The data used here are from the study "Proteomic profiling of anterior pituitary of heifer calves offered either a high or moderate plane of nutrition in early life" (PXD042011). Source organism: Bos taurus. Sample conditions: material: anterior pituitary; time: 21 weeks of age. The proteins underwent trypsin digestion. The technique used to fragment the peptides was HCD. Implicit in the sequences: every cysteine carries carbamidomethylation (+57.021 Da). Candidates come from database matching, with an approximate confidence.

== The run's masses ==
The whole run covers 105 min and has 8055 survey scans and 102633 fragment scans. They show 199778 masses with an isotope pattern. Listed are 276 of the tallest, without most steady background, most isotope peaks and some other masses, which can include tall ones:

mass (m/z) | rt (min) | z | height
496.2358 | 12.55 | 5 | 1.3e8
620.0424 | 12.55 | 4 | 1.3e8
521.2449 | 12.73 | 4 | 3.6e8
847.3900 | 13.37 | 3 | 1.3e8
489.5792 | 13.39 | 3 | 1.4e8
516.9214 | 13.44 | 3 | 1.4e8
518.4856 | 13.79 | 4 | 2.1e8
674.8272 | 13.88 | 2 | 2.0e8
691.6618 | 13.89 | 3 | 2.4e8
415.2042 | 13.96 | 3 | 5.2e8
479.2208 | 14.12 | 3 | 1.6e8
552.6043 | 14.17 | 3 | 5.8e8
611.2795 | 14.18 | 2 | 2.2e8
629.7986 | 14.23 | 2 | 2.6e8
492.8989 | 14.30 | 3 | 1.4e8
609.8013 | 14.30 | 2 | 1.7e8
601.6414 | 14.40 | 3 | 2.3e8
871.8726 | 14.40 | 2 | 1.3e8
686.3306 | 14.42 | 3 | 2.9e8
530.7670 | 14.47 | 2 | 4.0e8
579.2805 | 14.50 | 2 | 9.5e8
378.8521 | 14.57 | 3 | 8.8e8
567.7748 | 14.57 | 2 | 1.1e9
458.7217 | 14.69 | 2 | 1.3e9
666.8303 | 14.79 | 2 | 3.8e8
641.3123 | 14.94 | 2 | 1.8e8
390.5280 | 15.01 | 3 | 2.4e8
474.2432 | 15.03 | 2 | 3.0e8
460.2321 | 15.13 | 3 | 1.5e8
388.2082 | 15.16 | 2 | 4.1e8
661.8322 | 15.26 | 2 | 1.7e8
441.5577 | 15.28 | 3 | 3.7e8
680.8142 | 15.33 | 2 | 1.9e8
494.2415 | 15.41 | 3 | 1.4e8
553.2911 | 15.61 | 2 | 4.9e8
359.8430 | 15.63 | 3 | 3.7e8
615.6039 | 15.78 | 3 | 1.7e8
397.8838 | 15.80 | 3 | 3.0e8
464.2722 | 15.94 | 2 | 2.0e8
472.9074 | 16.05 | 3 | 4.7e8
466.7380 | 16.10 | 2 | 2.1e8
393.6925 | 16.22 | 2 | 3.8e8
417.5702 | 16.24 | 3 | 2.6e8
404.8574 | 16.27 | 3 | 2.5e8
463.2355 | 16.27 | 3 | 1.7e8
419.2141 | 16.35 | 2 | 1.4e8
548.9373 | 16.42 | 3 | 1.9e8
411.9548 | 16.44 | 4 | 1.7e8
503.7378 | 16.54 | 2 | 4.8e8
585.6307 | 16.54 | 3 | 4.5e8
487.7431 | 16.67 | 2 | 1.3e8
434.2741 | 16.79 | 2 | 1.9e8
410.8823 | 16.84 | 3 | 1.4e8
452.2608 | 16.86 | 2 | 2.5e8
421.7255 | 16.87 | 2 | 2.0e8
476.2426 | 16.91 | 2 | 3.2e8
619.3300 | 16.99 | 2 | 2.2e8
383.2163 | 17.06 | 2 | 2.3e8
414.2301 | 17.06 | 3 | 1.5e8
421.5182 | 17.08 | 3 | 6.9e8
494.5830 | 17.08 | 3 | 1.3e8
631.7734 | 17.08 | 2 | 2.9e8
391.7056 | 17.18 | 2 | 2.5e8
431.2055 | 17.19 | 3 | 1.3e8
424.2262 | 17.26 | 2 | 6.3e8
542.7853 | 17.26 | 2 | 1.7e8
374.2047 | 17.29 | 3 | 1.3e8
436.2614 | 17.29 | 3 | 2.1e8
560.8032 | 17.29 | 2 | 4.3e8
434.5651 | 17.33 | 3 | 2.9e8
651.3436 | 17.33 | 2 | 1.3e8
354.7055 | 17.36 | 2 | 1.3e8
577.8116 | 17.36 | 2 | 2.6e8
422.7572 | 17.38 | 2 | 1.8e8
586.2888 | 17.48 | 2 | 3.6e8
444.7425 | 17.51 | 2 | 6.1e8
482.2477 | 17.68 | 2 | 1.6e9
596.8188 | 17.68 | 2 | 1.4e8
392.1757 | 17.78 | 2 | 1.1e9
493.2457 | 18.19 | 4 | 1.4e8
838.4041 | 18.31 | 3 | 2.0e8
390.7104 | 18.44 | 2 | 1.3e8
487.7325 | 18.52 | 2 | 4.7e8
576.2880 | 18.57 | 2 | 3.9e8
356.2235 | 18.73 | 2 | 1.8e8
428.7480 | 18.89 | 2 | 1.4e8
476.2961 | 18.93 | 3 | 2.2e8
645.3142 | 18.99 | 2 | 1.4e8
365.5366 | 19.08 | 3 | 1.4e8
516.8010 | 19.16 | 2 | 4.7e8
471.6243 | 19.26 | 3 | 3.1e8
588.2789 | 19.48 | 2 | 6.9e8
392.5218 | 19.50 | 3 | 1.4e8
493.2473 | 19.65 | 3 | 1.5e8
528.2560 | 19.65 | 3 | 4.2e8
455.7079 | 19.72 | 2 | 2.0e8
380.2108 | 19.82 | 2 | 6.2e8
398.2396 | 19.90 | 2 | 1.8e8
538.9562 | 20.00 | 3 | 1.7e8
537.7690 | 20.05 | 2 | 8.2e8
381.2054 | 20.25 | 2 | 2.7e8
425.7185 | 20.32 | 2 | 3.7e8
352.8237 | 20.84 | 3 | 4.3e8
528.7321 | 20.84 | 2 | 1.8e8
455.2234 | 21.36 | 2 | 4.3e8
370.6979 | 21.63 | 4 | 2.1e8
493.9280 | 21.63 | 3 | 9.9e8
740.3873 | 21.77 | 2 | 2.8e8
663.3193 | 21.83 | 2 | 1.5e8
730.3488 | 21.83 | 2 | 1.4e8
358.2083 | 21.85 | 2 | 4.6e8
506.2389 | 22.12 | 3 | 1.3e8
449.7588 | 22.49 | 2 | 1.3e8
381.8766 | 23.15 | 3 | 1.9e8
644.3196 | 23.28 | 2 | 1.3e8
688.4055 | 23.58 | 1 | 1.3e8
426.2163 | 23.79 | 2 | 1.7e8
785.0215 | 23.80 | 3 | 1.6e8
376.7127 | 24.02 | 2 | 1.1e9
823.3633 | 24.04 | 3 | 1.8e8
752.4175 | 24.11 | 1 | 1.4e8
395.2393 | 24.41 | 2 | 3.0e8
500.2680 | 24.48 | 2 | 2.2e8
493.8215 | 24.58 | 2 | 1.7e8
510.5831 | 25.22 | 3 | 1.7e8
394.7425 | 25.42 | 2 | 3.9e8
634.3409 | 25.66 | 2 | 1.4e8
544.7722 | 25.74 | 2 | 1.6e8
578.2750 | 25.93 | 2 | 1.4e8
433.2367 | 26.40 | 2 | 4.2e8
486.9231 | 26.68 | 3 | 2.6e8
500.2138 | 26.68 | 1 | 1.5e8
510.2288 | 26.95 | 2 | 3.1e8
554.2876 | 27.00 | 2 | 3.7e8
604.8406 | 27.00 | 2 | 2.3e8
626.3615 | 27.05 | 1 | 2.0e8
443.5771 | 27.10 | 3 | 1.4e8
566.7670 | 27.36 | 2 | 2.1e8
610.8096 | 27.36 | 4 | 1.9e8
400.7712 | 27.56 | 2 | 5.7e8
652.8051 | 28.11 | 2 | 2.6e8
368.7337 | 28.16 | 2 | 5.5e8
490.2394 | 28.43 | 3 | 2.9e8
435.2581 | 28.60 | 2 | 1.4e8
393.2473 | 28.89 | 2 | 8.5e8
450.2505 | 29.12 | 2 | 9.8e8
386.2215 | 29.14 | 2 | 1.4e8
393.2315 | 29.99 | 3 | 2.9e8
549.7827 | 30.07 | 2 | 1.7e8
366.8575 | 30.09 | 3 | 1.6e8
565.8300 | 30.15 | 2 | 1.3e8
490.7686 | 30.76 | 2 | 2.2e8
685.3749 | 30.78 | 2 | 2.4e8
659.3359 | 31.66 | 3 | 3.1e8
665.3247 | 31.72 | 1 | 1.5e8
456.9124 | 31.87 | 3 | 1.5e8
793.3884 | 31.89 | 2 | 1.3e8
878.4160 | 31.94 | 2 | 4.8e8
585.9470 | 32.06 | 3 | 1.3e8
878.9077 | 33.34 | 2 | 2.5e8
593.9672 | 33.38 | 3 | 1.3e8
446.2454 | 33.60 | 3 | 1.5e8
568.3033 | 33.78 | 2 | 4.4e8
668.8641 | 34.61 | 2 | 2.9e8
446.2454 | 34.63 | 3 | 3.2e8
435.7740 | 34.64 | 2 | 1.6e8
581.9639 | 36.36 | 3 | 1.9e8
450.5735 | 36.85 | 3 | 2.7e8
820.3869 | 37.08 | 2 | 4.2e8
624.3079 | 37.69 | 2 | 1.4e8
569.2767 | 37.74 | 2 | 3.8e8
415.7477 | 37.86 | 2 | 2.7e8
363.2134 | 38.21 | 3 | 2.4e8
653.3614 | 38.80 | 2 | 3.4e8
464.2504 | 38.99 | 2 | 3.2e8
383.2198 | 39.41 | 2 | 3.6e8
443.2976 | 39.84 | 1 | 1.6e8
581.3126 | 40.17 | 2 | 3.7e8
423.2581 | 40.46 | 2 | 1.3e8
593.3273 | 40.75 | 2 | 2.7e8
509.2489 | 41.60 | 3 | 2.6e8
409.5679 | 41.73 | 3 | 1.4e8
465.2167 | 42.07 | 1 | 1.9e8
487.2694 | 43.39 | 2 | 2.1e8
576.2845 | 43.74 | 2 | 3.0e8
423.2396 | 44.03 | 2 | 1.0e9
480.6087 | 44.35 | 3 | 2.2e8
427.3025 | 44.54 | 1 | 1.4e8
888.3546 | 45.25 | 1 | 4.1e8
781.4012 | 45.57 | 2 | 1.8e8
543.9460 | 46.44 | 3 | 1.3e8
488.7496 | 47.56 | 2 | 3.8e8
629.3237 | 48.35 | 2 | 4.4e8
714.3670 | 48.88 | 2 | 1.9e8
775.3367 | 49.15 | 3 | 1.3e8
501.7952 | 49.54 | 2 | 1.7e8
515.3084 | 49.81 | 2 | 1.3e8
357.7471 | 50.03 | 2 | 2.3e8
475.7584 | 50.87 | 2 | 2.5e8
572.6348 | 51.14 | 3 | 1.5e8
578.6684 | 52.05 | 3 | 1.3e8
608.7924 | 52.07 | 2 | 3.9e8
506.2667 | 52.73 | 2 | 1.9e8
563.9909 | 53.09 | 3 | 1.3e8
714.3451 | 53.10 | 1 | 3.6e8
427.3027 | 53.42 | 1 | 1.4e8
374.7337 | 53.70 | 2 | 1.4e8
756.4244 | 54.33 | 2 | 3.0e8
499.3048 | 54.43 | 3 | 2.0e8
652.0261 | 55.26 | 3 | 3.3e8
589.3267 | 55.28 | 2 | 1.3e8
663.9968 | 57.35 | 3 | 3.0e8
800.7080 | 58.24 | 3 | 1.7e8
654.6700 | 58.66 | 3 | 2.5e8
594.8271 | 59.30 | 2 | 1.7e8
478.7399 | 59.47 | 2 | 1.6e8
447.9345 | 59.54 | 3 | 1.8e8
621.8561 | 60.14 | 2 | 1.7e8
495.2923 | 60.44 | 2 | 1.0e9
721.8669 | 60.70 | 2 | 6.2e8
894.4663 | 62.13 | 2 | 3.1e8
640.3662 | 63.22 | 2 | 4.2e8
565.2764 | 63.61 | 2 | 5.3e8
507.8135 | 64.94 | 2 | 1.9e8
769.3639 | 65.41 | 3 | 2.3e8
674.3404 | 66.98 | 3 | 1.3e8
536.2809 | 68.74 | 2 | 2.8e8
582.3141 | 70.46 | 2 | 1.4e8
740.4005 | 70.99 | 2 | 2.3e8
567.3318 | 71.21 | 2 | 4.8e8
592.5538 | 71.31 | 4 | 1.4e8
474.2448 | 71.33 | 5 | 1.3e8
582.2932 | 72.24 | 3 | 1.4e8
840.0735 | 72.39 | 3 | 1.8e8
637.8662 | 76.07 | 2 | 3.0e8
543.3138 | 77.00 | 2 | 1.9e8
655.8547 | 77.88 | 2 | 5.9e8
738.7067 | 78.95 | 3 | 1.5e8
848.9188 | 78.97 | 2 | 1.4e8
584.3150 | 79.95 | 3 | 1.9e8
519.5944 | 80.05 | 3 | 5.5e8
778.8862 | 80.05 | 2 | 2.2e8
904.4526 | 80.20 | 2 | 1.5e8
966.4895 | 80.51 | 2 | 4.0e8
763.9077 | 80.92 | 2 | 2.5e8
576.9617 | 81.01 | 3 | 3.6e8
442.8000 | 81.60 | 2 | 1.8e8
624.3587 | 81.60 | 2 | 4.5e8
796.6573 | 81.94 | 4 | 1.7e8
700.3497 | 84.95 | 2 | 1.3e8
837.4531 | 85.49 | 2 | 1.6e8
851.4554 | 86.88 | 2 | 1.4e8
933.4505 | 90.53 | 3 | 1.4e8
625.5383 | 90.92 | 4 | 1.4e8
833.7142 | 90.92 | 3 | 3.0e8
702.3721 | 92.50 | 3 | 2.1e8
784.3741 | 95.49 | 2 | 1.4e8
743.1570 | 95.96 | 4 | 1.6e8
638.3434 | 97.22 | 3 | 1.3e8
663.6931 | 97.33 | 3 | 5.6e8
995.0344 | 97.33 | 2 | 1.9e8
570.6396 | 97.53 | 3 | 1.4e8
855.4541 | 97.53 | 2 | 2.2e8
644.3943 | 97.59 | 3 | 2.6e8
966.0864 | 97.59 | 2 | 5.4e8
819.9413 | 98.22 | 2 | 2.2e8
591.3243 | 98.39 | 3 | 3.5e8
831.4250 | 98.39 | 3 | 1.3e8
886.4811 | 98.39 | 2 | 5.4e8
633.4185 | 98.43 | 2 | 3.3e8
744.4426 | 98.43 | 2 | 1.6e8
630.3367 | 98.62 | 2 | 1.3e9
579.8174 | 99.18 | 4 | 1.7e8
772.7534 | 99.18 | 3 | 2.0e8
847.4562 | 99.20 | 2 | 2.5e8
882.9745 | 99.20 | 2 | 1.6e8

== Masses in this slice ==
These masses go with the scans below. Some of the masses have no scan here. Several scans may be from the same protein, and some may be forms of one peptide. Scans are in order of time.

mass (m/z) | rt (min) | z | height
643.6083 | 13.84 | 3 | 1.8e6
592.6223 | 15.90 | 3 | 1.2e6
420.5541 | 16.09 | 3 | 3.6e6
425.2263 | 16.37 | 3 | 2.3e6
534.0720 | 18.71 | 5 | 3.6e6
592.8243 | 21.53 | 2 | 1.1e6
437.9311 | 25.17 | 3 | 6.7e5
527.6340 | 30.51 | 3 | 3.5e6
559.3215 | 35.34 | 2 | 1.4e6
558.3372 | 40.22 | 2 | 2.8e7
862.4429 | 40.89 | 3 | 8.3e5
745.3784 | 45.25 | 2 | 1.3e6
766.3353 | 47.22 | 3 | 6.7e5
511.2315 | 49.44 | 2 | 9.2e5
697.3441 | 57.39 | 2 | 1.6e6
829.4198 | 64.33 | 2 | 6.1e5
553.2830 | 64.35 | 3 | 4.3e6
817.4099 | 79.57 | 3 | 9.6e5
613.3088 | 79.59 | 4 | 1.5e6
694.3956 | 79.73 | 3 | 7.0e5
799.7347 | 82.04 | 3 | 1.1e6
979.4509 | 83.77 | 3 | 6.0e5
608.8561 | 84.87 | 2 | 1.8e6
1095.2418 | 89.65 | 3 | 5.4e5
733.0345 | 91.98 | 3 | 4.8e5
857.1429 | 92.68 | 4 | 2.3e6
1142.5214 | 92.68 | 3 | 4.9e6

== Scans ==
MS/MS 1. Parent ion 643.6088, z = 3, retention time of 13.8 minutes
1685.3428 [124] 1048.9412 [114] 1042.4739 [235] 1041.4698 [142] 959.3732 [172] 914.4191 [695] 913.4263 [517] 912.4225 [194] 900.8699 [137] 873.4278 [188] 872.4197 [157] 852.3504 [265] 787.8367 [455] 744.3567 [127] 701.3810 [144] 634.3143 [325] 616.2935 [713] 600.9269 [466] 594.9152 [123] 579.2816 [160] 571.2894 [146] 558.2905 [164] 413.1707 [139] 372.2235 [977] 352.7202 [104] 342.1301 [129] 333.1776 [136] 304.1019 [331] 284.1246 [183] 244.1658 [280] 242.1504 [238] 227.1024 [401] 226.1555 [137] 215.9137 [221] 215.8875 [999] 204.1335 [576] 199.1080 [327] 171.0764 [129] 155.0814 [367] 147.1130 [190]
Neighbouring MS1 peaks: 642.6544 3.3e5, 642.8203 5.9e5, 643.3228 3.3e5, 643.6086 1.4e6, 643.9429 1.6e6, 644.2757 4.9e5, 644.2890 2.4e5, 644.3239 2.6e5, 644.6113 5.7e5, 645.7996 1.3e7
Top candidate: AGPEDDEERGEGAPGEEGK
Probability: 90%
Protein: Zinc finger CCCH-type containing 18 (ZC3H18, G3MX37)
Fragment matches: 147.1130 = y1, 204.1335 = y2, 284.1246 = internal GPE, 333.1776 = y3, 342.1301 = internal PED, 600.9269 = y17+++, 616.2935 = y6, 744.3567 = y8, 787.8367 = y15++, 852.3504 = y16++, 900.8699 = y17++, 912.4225 = y10-H2O

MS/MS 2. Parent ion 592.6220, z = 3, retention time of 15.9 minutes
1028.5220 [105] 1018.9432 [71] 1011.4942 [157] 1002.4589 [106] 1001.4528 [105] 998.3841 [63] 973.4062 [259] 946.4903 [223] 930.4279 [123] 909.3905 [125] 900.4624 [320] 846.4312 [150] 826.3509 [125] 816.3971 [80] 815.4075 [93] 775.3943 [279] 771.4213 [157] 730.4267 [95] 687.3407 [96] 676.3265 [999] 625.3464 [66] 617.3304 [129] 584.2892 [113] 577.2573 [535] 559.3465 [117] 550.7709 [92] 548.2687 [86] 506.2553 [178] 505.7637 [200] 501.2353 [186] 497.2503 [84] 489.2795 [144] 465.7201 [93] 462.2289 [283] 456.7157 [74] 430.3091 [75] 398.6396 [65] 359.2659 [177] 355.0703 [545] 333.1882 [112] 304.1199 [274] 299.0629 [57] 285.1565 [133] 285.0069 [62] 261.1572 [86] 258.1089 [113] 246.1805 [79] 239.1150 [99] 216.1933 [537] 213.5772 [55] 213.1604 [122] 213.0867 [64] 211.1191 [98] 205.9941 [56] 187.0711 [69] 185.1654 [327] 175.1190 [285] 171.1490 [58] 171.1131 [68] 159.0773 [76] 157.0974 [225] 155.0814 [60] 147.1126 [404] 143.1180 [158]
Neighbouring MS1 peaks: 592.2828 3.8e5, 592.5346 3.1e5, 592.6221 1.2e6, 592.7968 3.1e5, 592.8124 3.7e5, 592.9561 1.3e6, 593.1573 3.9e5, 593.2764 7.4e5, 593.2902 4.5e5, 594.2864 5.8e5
Top candidate: KRESGEGADAVVDEASR
Probability: 99%
Protein: Leucine rich repeat containing 47 (LRRC47, A0AAA9TA93)
Fragment matches: 175.1190 = y1, 258.1089 = internal EGA, 333.1882 = y3, 456.7157 = b9-H2O++, 462.2289 = y4, 465.7201 = b9++, 501.2353 = b10++, 550.7709 = b11++, 577.2573 = y5, 676.3265 = y6, 687.3407 = b6, 775.3943 = y7, 815.4075 = b8, 846.4312 = y8, 930.4279 = b9

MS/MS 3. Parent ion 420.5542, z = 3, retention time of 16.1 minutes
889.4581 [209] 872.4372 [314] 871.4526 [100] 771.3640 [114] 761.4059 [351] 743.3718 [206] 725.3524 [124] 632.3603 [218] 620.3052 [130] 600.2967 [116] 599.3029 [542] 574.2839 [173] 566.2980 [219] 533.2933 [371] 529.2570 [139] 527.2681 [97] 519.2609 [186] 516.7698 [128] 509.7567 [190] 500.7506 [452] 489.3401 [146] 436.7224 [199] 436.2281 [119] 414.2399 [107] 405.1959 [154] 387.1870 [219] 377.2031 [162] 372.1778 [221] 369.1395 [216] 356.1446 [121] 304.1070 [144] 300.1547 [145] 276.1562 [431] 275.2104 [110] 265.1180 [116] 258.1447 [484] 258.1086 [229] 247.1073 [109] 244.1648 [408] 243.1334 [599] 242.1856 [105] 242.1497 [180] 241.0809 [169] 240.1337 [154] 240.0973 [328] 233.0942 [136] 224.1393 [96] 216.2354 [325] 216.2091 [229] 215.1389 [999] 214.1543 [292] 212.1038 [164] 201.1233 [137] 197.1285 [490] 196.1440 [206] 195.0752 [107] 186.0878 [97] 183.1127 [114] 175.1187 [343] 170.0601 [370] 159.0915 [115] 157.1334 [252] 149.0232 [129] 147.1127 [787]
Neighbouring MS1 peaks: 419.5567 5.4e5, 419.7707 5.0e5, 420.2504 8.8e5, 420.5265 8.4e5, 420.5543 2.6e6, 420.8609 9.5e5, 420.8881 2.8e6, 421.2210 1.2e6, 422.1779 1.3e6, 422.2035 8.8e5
Top candidate: GALEQEVKEEK
Probability: 99%
Protein: Calmegin (CLGN, Q3SYT6)
Fragment matches: 147.1127 = y1, 214.1543 = a3, 224.1393 = b3-H2O, 242.1497 = b3, 258.1447 = y2-H2O, 276.1562 = y2, 387.1870 = y3-H2O, 405.1959 = y3, 436.2281 = y7-H2O++, 436.7224 = y7-NH3++, 500.7506 = y8-H2O++, 509.7567 = y8++, 533.2933 = y4, 566.2980 = y9++, 632.3603 = y5, 761.4059 = y6, 871.4526 = y7-H2O, 872.4372 = y7-NH3, 889.4581 = y7

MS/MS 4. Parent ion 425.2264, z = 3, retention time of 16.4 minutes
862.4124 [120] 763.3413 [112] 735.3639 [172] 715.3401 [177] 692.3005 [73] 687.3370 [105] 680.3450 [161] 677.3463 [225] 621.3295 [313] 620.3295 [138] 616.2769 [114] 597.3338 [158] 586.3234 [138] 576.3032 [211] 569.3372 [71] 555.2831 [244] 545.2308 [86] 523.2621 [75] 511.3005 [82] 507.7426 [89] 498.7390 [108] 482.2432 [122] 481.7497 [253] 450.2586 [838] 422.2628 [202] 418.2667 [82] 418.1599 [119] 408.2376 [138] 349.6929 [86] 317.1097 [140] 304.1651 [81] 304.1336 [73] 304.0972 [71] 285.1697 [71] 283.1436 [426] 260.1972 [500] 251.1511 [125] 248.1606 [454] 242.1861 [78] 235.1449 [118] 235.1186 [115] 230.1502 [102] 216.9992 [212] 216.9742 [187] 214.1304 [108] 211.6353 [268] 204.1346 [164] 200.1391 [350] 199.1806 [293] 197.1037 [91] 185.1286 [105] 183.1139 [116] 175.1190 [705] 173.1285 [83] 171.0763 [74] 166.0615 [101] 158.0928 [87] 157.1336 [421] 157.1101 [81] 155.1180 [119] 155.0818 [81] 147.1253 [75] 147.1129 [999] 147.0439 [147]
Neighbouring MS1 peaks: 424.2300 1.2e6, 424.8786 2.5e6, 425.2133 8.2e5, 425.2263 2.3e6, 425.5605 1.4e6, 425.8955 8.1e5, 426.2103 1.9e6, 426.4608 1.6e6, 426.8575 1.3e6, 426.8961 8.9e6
Top candidate: GRVHFTSNDLK
Probability: 99%
Protein: Coxsackievirus and adenovirus receptor homolog (CXADR, Q8WMV3)
Fragment matches: 147.1129 = y1, 197.1037 = b2-NH3, 214.1304 = b2, 242.1861 = y2-H2O, 260.1972 = y2, 317.1097 = internal SND, 349.6929 = b6++, 418.1599 = internal TSND, 422.2628 = a4, 450.2586 = b4, 498.7390 = b9-H2O++, 507.7426 = b9++, 555.2831 = b10-H2O++, 576.3032 = y5, 597.3338 = b5, 677.3463 = y6

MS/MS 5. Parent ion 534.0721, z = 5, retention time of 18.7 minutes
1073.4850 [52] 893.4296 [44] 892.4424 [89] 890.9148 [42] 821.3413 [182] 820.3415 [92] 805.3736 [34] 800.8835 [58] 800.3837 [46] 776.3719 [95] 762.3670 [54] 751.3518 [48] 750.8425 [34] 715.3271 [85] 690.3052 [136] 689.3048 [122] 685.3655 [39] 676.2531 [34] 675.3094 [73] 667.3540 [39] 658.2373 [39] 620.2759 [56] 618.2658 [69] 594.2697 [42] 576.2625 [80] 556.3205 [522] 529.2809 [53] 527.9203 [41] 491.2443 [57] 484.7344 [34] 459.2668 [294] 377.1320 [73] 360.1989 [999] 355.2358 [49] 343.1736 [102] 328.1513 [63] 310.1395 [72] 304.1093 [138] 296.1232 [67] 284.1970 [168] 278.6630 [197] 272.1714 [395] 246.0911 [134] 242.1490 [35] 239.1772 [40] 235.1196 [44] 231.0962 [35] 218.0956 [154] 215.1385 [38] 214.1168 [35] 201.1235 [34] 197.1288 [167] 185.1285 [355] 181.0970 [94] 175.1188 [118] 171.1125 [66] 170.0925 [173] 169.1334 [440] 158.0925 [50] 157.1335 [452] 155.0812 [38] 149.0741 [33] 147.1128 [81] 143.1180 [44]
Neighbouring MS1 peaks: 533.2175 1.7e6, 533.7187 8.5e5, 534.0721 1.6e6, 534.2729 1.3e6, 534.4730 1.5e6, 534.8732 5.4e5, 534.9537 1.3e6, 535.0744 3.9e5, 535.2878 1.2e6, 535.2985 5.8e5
Top candidate: ALVAPHVNNHHNHQVDPTEPVGGAR
Probability: 90%
Protein: Paternally expressed 10 (PEG10, A0AAA9TQR4)
Fragment matches: 143.1180 = internal VA-CO, 157.1335 = a2, 158.0925 = y1-NH3, 169.1334 = internal PV-CO, 171.1125 = internal VA, 175.1188 = y1, 185.1285 = b2, 197.1288 = internal PV, 214.1168 = internal VN, 231.0962 = internal TE, 235.1196 = internal PH, 278.6630 = y6++, 284.1970 = b3, 310.1395 = internal PTE-H2O, 328.1513 = internal PTE, 343.1736 = y4-NH3, 355.2358 = b4, 360.1989 = y4, 459.2668 = y5, 556.3205 = y6, 667.3540 = y7-H2O, 685.3655 = y7, 892.4424 = b16++
Looks chimeric with: NMMAACDPR (2+), giving 246.0911 = b2, 272.1714 = y2, 377.1320 = b3, 618.2658 = y5, 689.3048 = y6, 820.3415 = y7

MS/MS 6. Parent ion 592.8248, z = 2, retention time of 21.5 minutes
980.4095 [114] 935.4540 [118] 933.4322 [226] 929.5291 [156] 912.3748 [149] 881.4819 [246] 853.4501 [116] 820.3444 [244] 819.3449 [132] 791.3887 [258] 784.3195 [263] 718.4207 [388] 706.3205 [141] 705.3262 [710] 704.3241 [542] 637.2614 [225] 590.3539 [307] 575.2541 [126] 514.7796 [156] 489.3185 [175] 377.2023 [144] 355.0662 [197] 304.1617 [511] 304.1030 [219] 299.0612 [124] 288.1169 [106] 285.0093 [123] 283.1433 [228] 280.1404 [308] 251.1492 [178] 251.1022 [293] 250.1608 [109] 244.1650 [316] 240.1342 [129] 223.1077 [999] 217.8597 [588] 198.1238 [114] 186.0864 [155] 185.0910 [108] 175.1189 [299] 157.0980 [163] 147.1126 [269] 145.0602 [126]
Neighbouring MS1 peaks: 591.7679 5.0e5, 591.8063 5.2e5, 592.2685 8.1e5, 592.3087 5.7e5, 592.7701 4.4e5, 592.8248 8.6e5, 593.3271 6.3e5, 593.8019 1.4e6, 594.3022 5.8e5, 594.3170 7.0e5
Top candidate: GVFYQTVSRK
Probability: 99%
Protein: Collagen alpha-1(VI) chain (COL6A1, E1BI98)
Fragment matches: 147.1126 = y1, 157.0980 = b2, 304.1617 = b3, 489.3185 = y4, 514.7796 = y8++, 590.3539 = y5, 718.4207 = y6, 881.4819 = y7

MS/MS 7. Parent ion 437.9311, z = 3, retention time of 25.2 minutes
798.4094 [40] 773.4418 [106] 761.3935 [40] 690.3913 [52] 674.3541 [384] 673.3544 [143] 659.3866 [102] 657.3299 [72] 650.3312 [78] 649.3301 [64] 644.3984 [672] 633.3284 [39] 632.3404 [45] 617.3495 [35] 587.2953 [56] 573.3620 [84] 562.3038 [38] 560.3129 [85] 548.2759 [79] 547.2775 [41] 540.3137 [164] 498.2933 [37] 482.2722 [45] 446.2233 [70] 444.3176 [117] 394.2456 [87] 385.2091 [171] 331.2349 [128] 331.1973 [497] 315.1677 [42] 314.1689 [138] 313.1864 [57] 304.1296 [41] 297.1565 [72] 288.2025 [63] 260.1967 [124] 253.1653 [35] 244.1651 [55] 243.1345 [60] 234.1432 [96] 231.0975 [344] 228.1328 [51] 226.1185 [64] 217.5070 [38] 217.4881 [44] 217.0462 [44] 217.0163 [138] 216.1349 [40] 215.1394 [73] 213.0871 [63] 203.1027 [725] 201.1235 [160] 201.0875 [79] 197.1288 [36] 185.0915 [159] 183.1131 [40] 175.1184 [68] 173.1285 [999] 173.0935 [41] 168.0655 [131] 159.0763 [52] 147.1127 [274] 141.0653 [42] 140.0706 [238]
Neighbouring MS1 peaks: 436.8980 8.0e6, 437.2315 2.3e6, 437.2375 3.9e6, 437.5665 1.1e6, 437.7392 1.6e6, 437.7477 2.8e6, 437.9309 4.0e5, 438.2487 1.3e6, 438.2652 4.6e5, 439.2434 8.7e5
Top candidate: KPAPPPALPQAPK
Probability: 90%
Protein: Zinc finger CCCH-type containing 18 (ZC3H18, G3MX37)
Fragment matches: 147.1127 = y1, 244.1651 = y2, 394.2456 = b4, 540.3137 = y5, 659.3866 = b7
Looks chimeric with: SLNLDPSK (2+), giving 201.1235 = b2, 234.1432 = y2, 315.1677 = b3, 331.1973 = y3, 446.2233 = y4, 673.3544 = y6

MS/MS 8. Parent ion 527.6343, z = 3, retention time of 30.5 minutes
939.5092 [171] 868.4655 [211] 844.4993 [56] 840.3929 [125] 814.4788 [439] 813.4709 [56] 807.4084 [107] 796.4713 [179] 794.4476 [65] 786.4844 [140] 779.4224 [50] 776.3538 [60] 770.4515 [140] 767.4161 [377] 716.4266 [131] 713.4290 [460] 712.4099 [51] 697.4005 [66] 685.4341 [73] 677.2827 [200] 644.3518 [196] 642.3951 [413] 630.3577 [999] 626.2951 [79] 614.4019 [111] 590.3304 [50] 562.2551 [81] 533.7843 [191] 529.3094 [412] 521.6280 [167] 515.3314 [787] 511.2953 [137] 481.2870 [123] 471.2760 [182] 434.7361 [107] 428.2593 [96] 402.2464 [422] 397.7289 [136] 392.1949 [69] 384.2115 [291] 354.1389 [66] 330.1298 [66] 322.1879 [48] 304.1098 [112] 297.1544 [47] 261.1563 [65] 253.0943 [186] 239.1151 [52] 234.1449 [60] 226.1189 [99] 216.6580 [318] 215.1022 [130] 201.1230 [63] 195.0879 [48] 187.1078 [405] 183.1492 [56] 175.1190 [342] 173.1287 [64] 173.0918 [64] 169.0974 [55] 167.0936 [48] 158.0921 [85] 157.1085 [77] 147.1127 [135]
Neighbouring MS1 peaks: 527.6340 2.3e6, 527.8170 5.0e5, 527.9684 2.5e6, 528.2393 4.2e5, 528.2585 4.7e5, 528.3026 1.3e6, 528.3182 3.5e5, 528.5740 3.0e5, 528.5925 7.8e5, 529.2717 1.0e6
Top candidate: RTVATIATHDLGAVR
Probability: 99%
Protein: Leucine rich repeat containing 47 (LRRC47, A0AAA9TA93)
Fragment matches: 157.1085 = y1-H2O, 158.0921 = y1-NH3, 173.0918 = internal AT, 173.1287 = internal TV-CO, 175.1190 = y1, 201.1230 = internal TV, 239.1151 = internal TH, 253.0943 = internal HD, 354.1389 = internal THD, 384.2115 = y7++, 402.2464 = y4, 428.2593 = b4, 434.7361 = y8++, 511.2953 = b5-H2O, 515.3314 = y5, 521.6280 = precursor-H2O+++, 529.3094 = b5, 533.7843 = b10++, 590.3304 = b11++, 614.4019 = a6, 630.3577 = y6, 642.3951 = b6, 685.4341 = a7, 713.4290 = b7, 767.4161 = y7, 786.4844 = a8, 796.4713 = b8-H2O, 814.4788 = b8, 868.4655 = y8, 939.5092 = y9
Looks chimeric with: DVDVAYMNK (2+), giving 147.1127 = y1, 215.1022 = b2, 261.1563 = y2, 330.1298 = b3, 392.1949 = y3, 626.2951 = y5, 840.3929 = y7

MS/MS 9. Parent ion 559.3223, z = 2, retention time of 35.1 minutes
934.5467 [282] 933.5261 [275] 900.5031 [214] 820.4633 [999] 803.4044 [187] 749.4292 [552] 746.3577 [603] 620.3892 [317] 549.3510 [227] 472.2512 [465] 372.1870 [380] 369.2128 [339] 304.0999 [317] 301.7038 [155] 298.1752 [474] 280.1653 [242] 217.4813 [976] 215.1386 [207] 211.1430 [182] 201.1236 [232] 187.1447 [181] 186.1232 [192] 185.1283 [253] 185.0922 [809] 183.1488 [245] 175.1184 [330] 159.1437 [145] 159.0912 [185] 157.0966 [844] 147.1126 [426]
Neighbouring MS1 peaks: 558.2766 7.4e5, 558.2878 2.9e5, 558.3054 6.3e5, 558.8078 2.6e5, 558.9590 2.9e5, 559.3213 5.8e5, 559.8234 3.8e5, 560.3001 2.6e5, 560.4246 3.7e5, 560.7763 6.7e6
Top candidate: SPIAEAVFRK
Probability: 99%
Protein: Low molecular weight phosphotyrosine protein phosphatase (ACP1, P11064)
Fragment matches: 147.1126 = y1, 157.0966 = a2, 183.1488 = internal PI-CO, 185.0922 = b2, 185.1283 = internal IA, 211.1430 = internal PI, 280.1653 = b3-H2O, 298.1752 = b3, 369.2128 = b4, 549.3510 = y4, 620.3892 = y5, 749.4292 = y6, 820.4633 = y7

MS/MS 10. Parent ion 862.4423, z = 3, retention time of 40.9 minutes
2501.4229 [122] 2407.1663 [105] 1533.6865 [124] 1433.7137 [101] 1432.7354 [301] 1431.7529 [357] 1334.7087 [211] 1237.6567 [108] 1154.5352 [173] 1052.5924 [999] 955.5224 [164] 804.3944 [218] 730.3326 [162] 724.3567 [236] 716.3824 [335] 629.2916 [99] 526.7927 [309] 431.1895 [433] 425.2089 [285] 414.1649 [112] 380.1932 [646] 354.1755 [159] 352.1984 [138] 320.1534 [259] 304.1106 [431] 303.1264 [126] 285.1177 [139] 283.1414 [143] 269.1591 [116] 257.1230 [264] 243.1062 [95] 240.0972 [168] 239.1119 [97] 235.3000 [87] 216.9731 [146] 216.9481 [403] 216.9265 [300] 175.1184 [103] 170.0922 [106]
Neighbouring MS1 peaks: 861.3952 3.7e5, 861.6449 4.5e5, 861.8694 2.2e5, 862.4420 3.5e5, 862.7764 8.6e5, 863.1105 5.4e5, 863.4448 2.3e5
Top candidate: SSQQPTTPQQAPPGQPPAATFIAHK
Probability: 90%
Protein: Zinc finger CCCH-type containing 18 (ZC3H18, G3MX37)
Fragment matches: 257.1230 = internal QQ, 285.1177 = b3-H2O, 303.1264 = b3, 354.1755 = internal QQP, 414.1649 = b4-NH3, 425.2089 = internal PQQA, 431.1895 = b4, 526.7927 = y10++, 629.2916 = b6, 716.3824 = y14++, 730.3326 = b7, 955.5224 = y9, 1052.5924 = y10, 1154.5352 = b11, 1237.6567 = y12, 1334.7087 = y13, 1431.7529 = y14, 1533.6865 = b15

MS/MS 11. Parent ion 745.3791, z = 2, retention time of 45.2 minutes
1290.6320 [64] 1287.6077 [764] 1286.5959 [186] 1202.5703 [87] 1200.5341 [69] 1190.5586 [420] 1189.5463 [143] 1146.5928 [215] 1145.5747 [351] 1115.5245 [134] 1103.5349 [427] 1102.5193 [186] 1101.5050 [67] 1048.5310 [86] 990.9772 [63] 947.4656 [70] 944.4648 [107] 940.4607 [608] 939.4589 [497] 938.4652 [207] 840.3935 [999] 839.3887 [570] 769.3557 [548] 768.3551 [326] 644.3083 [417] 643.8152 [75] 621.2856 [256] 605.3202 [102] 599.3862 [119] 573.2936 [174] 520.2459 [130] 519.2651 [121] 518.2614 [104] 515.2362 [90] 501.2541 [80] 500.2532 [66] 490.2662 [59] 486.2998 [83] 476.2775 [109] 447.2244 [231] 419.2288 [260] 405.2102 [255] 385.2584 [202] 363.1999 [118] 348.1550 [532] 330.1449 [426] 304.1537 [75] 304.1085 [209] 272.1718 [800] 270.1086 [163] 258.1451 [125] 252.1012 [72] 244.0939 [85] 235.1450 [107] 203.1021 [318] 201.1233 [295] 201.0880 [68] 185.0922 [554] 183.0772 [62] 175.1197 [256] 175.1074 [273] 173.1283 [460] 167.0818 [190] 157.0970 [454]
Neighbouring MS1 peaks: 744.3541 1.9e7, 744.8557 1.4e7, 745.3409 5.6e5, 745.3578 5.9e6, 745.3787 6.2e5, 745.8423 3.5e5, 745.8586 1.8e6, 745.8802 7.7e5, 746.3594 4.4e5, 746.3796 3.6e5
Top candidate: SLGSPTDNLELSTR
Probability: 90%
Protein: GIT ArfGAP 1 (GIT1, A0A3Q1M7Q3)
Fragment matches: 173.1283 = a2, 175.1197 = y1, 201.1233 = b2, 258.1451 = b3, 363.1999 = y3, 476.2775 = y4, 573.2936 = y10++, 605.3202 = y5, 947.4656 = y8, 1048.5310 = y9, 1145.5747 = y10

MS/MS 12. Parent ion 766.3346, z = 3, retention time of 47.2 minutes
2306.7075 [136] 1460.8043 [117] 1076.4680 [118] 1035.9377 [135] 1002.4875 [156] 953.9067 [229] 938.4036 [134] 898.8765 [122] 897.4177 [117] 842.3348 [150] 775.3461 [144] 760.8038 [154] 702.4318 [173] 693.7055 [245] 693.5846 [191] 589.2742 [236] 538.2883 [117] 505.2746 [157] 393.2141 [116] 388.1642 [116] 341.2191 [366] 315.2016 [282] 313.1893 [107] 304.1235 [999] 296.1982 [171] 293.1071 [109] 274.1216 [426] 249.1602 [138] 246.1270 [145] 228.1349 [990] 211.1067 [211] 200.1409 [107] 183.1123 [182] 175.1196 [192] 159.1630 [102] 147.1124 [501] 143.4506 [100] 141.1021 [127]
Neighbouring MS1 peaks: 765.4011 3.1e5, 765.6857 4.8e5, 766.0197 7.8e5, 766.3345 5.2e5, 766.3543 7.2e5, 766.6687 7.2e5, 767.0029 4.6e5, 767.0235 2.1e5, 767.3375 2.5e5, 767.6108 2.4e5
Top candidate: LNLCLYCGNGGHYADNCPAK
Probability: 99%
Protein: Paternally expressed 10 (PEG10, A0AAA9TQR4)
Fragment matches: 147.1124 = y1, 200.1409 = a2, 211.1067 = b2-NH3, 228.1349 = b2, 246.1270 = internal LC-CO, 274.1216 = internal LC, 315.2016 = y3, 341.2191 = b3, 388.1642 = internal NLC, 589.2742 = y5, 760.8038 = y14++, 775.3461 = y7, 842.3348 = y15++, 898.8765 = y16++, 938.4036 = y8

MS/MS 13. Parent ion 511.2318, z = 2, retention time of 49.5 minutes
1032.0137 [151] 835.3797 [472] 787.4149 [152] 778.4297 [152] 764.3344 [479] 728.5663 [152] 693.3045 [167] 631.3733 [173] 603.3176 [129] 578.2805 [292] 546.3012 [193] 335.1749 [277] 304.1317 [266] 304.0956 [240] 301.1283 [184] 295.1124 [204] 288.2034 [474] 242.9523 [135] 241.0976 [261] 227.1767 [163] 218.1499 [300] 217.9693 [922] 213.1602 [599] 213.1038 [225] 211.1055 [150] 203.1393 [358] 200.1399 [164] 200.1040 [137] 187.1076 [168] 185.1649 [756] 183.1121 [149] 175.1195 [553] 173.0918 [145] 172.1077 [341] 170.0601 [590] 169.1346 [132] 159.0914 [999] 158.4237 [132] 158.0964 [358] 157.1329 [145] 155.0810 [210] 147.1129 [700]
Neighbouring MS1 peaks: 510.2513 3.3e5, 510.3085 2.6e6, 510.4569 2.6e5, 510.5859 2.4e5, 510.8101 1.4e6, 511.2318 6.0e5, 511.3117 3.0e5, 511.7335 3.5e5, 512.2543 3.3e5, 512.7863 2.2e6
Top candidate: WAADGWGMK
Probability: 99%
Protein: Calmegin (CLGN, Q3SYT6)
Fragment matches: 147.1129 = y1, 159.0914 = imm W, 301.1283 = internal GWG, 335.1749 = y3, 578.2805 = y5, 693.3045 = y6, 764.3344 = y7, 835.3797 = y8

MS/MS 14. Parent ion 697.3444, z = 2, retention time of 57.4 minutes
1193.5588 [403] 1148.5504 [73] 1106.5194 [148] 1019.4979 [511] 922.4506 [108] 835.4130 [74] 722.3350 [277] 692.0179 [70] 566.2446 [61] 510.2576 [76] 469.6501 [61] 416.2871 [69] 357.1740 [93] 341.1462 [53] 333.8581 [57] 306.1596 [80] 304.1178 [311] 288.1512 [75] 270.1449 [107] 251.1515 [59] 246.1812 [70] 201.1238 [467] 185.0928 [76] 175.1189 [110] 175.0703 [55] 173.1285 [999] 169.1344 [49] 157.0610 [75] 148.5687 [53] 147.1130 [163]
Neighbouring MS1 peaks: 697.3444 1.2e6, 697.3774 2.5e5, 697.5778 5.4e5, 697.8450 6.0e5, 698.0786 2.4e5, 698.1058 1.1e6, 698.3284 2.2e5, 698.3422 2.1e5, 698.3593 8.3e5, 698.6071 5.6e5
Top candidate: SISSPSIGVMEMR
Probability: 99%
Protein: Nucleoporin NUP53 (NUP35, F6QU27)
Fragment matches: 157.0610 = internal SS-H2O, 173.1285 = a2, 175.0703 = internal SS, 175.1189 = y1, 185.0928 = internal SP, 201.1238 = b2, 270.1449 = b3-H2O, 288.1512 = b3, 306.1596 = y2, 357.1740 = b4-H2O, 510.2576 = y9++, 566.2446 = y4, 722.3350 = y6, 835.4130 = y7, 922.4506 = y8, 1019.4979 = y9, 1106.5194 = y10, 1193.5588 = y11

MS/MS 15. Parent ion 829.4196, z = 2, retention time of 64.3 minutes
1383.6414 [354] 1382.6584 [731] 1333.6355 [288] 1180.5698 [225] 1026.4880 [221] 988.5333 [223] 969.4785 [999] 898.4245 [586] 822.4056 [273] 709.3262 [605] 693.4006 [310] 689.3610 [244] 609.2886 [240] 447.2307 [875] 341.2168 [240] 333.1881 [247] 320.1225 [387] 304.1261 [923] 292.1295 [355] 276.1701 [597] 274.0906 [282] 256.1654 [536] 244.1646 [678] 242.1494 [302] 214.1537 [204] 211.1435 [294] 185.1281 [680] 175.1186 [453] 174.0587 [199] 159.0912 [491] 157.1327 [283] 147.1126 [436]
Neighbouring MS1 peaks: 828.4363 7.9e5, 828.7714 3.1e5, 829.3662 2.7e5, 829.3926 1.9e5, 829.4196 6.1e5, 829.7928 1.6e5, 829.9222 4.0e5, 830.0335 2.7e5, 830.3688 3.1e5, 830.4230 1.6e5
Top candidate: FKGENIFIFDGSQR
Probability: 99%
Protein: Leukocyte surface antigen CD47 (CD47, Q9N0K1)
Fragment matches: 175.1186 = y1, 276.1701 = b2, 320.1225 = internal FDG, 333.1881 = b3, 447.2307 = y4, 689.3610 = b6, 709.3262 = y6, 822.4056 = y7, 969.4785 = y8, 1382.6584 = y12

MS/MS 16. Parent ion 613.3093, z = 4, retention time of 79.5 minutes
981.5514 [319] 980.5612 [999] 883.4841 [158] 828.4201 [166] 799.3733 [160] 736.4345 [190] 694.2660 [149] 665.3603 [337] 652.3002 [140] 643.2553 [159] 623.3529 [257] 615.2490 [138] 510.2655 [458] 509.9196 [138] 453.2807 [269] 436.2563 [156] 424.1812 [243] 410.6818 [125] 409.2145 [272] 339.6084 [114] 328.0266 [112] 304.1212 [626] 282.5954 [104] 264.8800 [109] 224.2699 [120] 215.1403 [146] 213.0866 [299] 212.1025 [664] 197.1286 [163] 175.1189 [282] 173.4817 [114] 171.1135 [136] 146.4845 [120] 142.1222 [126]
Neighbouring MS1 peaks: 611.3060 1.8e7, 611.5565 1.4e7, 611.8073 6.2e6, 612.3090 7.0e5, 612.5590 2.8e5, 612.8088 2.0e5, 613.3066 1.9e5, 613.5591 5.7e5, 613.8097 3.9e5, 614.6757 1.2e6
Top candidate: KIPNPDYFEDNHPFLLTSFR
Probability: 90%
Protein: Calmegin (CLGN, Q3SYT6)
Fragment matches: 175.1189 = y1, 197.1286 = internal LT-H2O, 212.1025 = internal PN, 213.0866 = internal PD, 215.1403 = internal LT, 409.2145 = y3, 424.1812 = internal PNPD, 436.2563 = b4-NH3, 453.2807 = b4, 510.2655 = y4, 623.3529 = y5, 665.3603 = b6, 736.4345 = y6, 828.4201 = b7, 980.5612 = y8

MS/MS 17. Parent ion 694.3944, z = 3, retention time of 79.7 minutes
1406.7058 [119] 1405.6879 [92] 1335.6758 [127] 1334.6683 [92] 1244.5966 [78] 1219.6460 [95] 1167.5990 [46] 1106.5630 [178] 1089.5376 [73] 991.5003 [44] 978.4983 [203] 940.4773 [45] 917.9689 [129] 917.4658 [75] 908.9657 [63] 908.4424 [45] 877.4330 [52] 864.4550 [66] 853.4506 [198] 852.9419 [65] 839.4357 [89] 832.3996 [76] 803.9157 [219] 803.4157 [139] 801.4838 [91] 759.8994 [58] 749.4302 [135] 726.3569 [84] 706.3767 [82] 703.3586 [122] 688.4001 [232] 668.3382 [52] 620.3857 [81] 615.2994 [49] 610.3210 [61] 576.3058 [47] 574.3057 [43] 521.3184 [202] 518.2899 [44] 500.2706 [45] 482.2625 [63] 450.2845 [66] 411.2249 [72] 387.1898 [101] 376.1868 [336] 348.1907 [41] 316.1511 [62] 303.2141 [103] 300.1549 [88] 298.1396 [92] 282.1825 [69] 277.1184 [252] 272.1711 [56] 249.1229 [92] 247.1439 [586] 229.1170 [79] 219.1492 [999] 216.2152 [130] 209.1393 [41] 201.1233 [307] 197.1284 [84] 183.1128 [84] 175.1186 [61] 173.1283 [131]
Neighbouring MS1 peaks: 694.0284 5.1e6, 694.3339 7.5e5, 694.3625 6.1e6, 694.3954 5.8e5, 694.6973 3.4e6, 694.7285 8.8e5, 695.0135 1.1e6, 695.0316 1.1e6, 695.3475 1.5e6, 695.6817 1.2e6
Top candidate: VRPLNSEGSLNLLGLETIR
Probability: 90%
Protein: Serine/threonine-protein kinase MRCK alpha (CDC42BPA, F1MH45)
Fragment matches: 175.1186 = y1, 518.2899 = y4, 688.4001 = y6, 801.4838 = y7, 853.4506 = b8, 940.4773 = b9, 1167.5990 = b11

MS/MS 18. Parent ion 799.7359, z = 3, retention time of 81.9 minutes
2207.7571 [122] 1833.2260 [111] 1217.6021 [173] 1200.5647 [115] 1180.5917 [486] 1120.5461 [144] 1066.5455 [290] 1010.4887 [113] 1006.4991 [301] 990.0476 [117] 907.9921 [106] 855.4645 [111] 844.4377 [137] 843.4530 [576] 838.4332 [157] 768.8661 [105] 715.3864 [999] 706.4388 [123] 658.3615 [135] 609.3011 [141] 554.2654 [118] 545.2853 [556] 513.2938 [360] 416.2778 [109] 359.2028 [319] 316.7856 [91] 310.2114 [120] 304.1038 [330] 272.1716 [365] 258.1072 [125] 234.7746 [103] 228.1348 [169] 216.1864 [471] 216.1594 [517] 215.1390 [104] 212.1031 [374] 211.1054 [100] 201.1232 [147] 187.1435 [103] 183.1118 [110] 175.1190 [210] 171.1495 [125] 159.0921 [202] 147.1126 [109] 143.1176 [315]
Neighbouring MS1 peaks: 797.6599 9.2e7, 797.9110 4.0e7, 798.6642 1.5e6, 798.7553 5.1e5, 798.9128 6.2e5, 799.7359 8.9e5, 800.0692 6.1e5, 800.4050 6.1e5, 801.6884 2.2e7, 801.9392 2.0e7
Top candidate: GIWRPPMIDNPNYQGIWSPR
Probability: 99%
Protein: Calmegin (CLGN, Q3SYT6)
Fragment matches: 143.1176 = a2, 159.0921 = imm W, 175.1190 = y1, 212.1031 = internal NP, 272.1716 = y2, 359.2028 = y3, 513.2938 = b4, 545.2853 = y4, 554.2654 = internal PPMID, 609.3011 = y10++, 658.3615 = y5, 715.3864 = y6, 768.8661 = b13-H2O++, 838.4332 = b7, 843.4530 = y7, 1006.4991 = y8, 1066.5455 = b9, 1120.5461 = y9, 1180.5917 = b10, 1200.5647 = y10-NH3, 1217.6021 = y10

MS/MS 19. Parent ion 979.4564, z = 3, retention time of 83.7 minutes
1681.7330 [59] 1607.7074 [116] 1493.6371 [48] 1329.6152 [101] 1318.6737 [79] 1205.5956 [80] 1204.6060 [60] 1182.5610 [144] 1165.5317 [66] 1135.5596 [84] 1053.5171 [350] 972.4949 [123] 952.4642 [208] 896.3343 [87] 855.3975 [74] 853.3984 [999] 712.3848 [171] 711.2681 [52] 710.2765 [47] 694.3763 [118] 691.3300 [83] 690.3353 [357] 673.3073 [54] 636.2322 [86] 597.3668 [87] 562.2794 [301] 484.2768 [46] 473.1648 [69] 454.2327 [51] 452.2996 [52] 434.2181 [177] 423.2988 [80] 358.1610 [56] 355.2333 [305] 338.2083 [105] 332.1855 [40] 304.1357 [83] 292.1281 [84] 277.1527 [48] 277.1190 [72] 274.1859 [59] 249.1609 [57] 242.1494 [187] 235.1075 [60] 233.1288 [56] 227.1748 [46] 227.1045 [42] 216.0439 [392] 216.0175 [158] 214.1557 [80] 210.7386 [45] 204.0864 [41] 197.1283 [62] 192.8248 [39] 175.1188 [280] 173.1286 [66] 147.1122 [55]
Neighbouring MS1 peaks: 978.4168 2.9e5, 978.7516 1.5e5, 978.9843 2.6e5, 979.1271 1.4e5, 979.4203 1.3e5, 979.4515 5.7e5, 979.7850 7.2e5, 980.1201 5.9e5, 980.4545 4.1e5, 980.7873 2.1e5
Top candidate: QLIIEDPYYGNDADFETVYQQCVR
Probability: 99%
Protein: Low molecular weight phosphotyrosine protein phosphatase (ACP1, P11064)
Fragment matches: 175.1188 = y1, 214.1557 = a2, 227.1748 = internal LI, 242.1494 = b2, 274.1859 = y2, 277.1190 = internal FE, 292.1281 = internal YQ, 338.2083 = b3-NH3, 355.2333 = b3, 358.1610 = internal IED, 434.2181 = y3, 562.2794 = y4, 597.3668 = b5, 673.3073 = y5-NH3, 690.3353 = y5, 694.3763 = b6-H2O, 710.2765 = internal PYYGND, 712.3848 = b6, 853.3984 = y6, 952.4642 = y7, 972.4949 = b8, 1053.5171 = y8, 1135.5596 = b9, 1165.5317 = y9-NH3, 1182.5610 = y9, 1329.6152 = y10, 1607.7074 = b14

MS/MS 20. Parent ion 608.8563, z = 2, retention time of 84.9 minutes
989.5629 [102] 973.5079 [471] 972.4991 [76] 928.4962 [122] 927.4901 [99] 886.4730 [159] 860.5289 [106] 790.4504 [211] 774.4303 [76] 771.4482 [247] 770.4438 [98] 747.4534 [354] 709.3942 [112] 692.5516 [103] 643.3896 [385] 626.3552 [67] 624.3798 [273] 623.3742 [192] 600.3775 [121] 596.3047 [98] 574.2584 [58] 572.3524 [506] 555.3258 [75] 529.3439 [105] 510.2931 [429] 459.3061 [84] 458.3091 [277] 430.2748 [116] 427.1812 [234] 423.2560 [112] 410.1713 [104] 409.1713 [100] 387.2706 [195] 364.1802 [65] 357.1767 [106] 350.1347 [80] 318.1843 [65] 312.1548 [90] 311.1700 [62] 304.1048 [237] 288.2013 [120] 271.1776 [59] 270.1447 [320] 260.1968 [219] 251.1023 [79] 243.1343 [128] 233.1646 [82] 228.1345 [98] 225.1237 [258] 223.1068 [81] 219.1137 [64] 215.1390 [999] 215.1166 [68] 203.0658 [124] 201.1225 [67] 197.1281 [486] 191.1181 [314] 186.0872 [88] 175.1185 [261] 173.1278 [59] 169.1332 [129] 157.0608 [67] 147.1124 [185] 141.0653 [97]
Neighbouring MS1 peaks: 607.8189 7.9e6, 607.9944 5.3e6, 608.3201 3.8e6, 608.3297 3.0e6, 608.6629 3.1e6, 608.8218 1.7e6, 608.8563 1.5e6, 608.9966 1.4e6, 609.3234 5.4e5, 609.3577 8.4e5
Top candidate: AGVEIFAVVVGR
Probability: 90%
Protein: Collagen alpha-1(VI) chain (COL6A1, E1BI98)
Fragment matches: 175.1185 = y1, 215.1166 = y2-NH3, 228.1345 = b3, 357.1767 = b4, 430.2748 = y4, 529.3439 = y5, 600.3775 = y6, 747.4534 = y7, 860.5289 = y8, 989.5629 = y9
Looks chimeric with: ELSDFISYLK (2+), giving 147.1124 = y1, 243.1343 = b2, 260.1968 = y2, 423.2560 = y3, 510.2931 = y4, 623.3742 = y5, 770.4438 = y6, 972.4991 = y8

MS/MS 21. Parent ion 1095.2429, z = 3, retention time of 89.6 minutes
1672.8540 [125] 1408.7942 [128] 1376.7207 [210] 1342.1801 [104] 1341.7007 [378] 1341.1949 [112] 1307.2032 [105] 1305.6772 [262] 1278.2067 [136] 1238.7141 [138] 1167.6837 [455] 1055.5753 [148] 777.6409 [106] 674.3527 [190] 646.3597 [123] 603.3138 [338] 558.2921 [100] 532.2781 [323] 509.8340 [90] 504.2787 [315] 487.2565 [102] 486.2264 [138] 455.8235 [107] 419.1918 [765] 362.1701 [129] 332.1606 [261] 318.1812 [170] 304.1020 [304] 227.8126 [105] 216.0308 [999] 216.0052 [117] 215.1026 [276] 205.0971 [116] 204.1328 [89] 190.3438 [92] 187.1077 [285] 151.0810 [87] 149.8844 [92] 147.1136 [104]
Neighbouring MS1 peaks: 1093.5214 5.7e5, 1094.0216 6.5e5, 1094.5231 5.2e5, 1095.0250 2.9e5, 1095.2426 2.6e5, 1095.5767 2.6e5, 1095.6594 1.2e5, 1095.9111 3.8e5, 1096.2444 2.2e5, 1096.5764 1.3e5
Top candidate: DVFGLAAGSDQLNVISCQGLAPQGRP(+15.99)GISLVK
Probability: 35%
Lower-ranked matches: other [65%]
Protein: Collagen alpha-1(VI) chain (COL6A1, E1BI98), if the peptide is right
Fragment matches: 147.1136 = y1, 187.1077 = a2, 205.0971 = internal FG, 215.1026 = b2, 318.1812 = internal FGL, 362.1701 = b3, 419.1918 = b4, 504.2787 = a5, 532.2781 = b5, 603.3138 = b6, 646.3597 = a7, 674.3527 = b7, 1055.5753 = y20++, 1167.6837 = y11, 1238.7141 = y12, 1305.6772 = y25++, 1341.1949 = y26++, 1376.7207 = y27++

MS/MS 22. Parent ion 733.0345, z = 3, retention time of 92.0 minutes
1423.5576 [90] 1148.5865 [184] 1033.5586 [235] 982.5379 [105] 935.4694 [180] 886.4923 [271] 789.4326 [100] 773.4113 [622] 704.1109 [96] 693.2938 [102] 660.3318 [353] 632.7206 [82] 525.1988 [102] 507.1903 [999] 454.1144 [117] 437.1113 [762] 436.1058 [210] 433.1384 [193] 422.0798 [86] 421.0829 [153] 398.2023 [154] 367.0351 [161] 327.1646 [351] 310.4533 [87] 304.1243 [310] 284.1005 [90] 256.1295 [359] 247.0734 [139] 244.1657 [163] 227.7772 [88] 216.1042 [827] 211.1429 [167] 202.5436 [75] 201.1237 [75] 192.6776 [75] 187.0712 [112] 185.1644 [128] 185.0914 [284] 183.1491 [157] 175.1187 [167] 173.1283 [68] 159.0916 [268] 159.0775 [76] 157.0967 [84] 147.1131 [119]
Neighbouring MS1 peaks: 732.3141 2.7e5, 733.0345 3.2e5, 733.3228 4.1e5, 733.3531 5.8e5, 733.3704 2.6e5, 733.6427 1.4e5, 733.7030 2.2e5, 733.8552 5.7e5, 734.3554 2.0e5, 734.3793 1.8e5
Top candidate: (+42.01)-AAAAAVSEAWPELDLAERER
Probability: 90%
Protein: Leucine rich repeat containing 47 (LRRC47, A0AAA9TA93)
Fragment matches: 157.0967 = a2, 159.0916 = imm W, 175.1187 = y1, 185.0914 = b2, 256.1295 = b3, 327.1646 = b4, 398.2023 = b5, 660.3318 = y5, 773.4113 = y6

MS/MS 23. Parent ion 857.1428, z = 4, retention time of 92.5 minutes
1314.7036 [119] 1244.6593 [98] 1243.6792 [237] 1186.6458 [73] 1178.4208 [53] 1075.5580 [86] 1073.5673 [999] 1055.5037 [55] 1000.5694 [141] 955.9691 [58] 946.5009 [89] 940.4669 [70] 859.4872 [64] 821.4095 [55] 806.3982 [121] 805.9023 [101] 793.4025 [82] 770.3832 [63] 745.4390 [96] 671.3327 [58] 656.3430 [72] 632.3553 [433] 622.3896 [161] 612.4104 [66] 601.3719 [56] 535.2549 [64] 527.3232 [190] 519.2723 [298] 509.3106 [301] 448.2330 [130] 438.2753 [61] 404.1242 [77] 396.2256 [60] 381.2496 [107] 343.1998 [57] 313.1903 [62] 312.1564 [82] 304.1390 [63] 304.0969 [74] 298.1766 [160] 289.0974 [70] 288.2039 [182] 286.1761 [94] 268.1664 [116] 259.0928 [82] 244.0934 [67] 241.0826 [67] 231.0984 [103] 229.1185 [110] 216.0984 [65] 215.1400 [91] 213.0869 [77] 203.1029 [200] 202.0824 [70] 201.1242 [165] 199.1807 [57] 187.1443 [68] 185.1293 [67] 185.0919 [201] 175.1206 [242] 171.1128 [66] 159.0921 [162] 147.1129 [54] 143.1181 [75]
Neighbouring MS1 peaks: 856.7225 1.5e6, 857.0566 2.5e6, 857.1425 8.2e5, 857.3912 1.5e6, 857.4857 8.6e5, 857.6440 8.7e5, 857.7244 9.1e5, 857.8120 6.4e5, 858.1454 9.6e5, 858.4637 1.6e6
Top candidate: TTIPEEEEEEEEAAEVAVEEELFHQQGAPR
Probability: 90%
Protein: Lamin-B1 (LMNB1, A7YY47)
Fragment matches: 175.1206 = y1, 185.0919 = b2-H2O, 203.1029 = b2, 298.1766 = b3-H2O, 656.3430 = y6, 671.3327 = b6, 770.3832 = y13++, 793.4025 = y7, 805.9023 = y14++, 806.3982 = y14++ 13C, 940.4669 = y8, 1055.5037 = y19++
Looks chimeric with: AITIAGIPQSIIECVK (2+), giving 147.1129 = y1, 185.1293 = b2, 286.1761 = b3, 527.3232 = b6, 535.2549 = y4, 1073.5673 = y9, 1186.6458 = y10, 1243.6792 = y11, 1314.7036 = y12

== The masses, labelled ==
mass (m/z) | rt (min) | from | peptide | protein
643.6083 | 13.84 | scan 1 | AGPEDDEERGEGAPGEEGK | ZC3H18
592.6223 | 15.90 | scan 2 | KRESGEGADAVVDEASR | LRRC47
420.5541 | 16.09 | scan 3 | GALEQEVKEEK | CLGN
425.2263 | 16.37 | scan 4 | GRVHFTSNDLK | CXADR
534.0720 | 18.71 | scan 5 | ALVAPHVNNHHNHQVDPTEPVGGAR | PEG10
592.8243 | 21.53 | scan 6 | GVFYQTVSRK | COL6A1
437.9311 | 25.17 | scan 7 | KPAPPPALPQAPK | ZC3H18
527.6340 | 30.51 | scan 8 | RTVATIATHDLGAVR | LRRC47
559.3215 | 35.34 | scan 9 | SPIAEAVFRK | ACP1
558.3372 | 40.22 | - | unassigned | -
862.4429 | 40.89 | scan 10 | SSQQPTTPQQAPPGQPPAATFIAHK | ZC3H18
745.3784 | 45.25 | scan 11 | SLGSPTDNLELSTR | GIT1
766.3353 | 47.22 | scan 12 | LNLCLYCGNGGHYADNCPAK | PEG10
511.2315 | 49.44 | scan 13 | WAADGWGMK | CLGN
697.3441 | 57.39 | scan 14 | SISSPSIGVMEMR | NUP35
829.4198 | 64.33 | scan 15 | FKGENIFIFDGSQR | CD47
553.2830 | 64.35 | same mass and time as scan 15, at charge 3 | FKGENIFIFDGSQR | CD47
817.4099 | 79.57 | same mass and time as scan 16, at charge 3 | KIPNPDYFEDNHPFLLTSFR | CLGN
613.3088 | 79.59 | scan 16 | KIPNPDYFEDNHPFLLTSFR | CLGN
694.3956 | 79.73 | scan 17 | VRPLNSEGSLNLLGLETIR | CDC42BPA
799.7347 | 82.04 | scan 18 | GIWRPPMIDNPNYQGIWSPR | CLGN
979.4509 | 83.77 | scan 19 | QLIIEDPYYGNDADFETVYQQCVR | ACP1
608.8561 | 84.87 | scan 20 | AGVEIFAVVVGR | COL6A1
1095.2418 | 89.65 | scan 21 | DVFGLAAGSDQLNVISCQGLAPQGRP(+15.99)GISLVK (only a guess) | COL6A1, if the peptide is right
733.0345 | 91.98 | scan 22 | (+42.01)-AAAAAVSEAWPELDLAERER | LRRC47
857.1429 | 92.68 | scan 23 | TTIPEEEEEEEEAAEVAVEEELFHQQGAPR | LMNB1
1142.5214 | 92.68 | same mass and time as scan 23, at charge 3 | TTIPEEEEEEEEAAEVAVEEELFHQQGAPR | LMNB1

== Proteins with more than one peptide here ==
- Scans 1, 7 and 10: 3 peptides of Zinc finger CCCH-type containing 18 (ZC3H18, G3MX37). These scans cover residues 136-154, 645-657 and 794-818 of its 960 residues.
- Scans 2, 8 and 22: 3 peptides of Leucine rich repeat containing 47 (LRRC47, A0AAA9TA93). These scans cover residues 29-48, 351-367 and 440-454 of its 653 residues.
- Scans 3, 13, 16 and 18: 4 peptides of Calmegin (CLGN, Q3SYT6). These scans cover residues 366-405, 435-443 and 513-523 of its 606 residues.
- Scans 5 and 12: 2 peptides of Paternally expressed 10 (PEG10, A0AAA9TQR4). These scans cover residues 334-358 and 372-391 of its 787 residues.
- Scans 6 and 20: 2 peptides of Collagen alpha-1(VI) chain (COL6A1, E1BI98). These scans cover residues 964-975 and 1014-1023 of its 1027 residues. Scan 21 may belong here too.
- Scans 9 and 19: 2 peptides of Low molecular weight phosphotyrosine protein phosphatase (ACP1, P11064). These scans cover residues 20-29 and 125-148 of its 158 residues.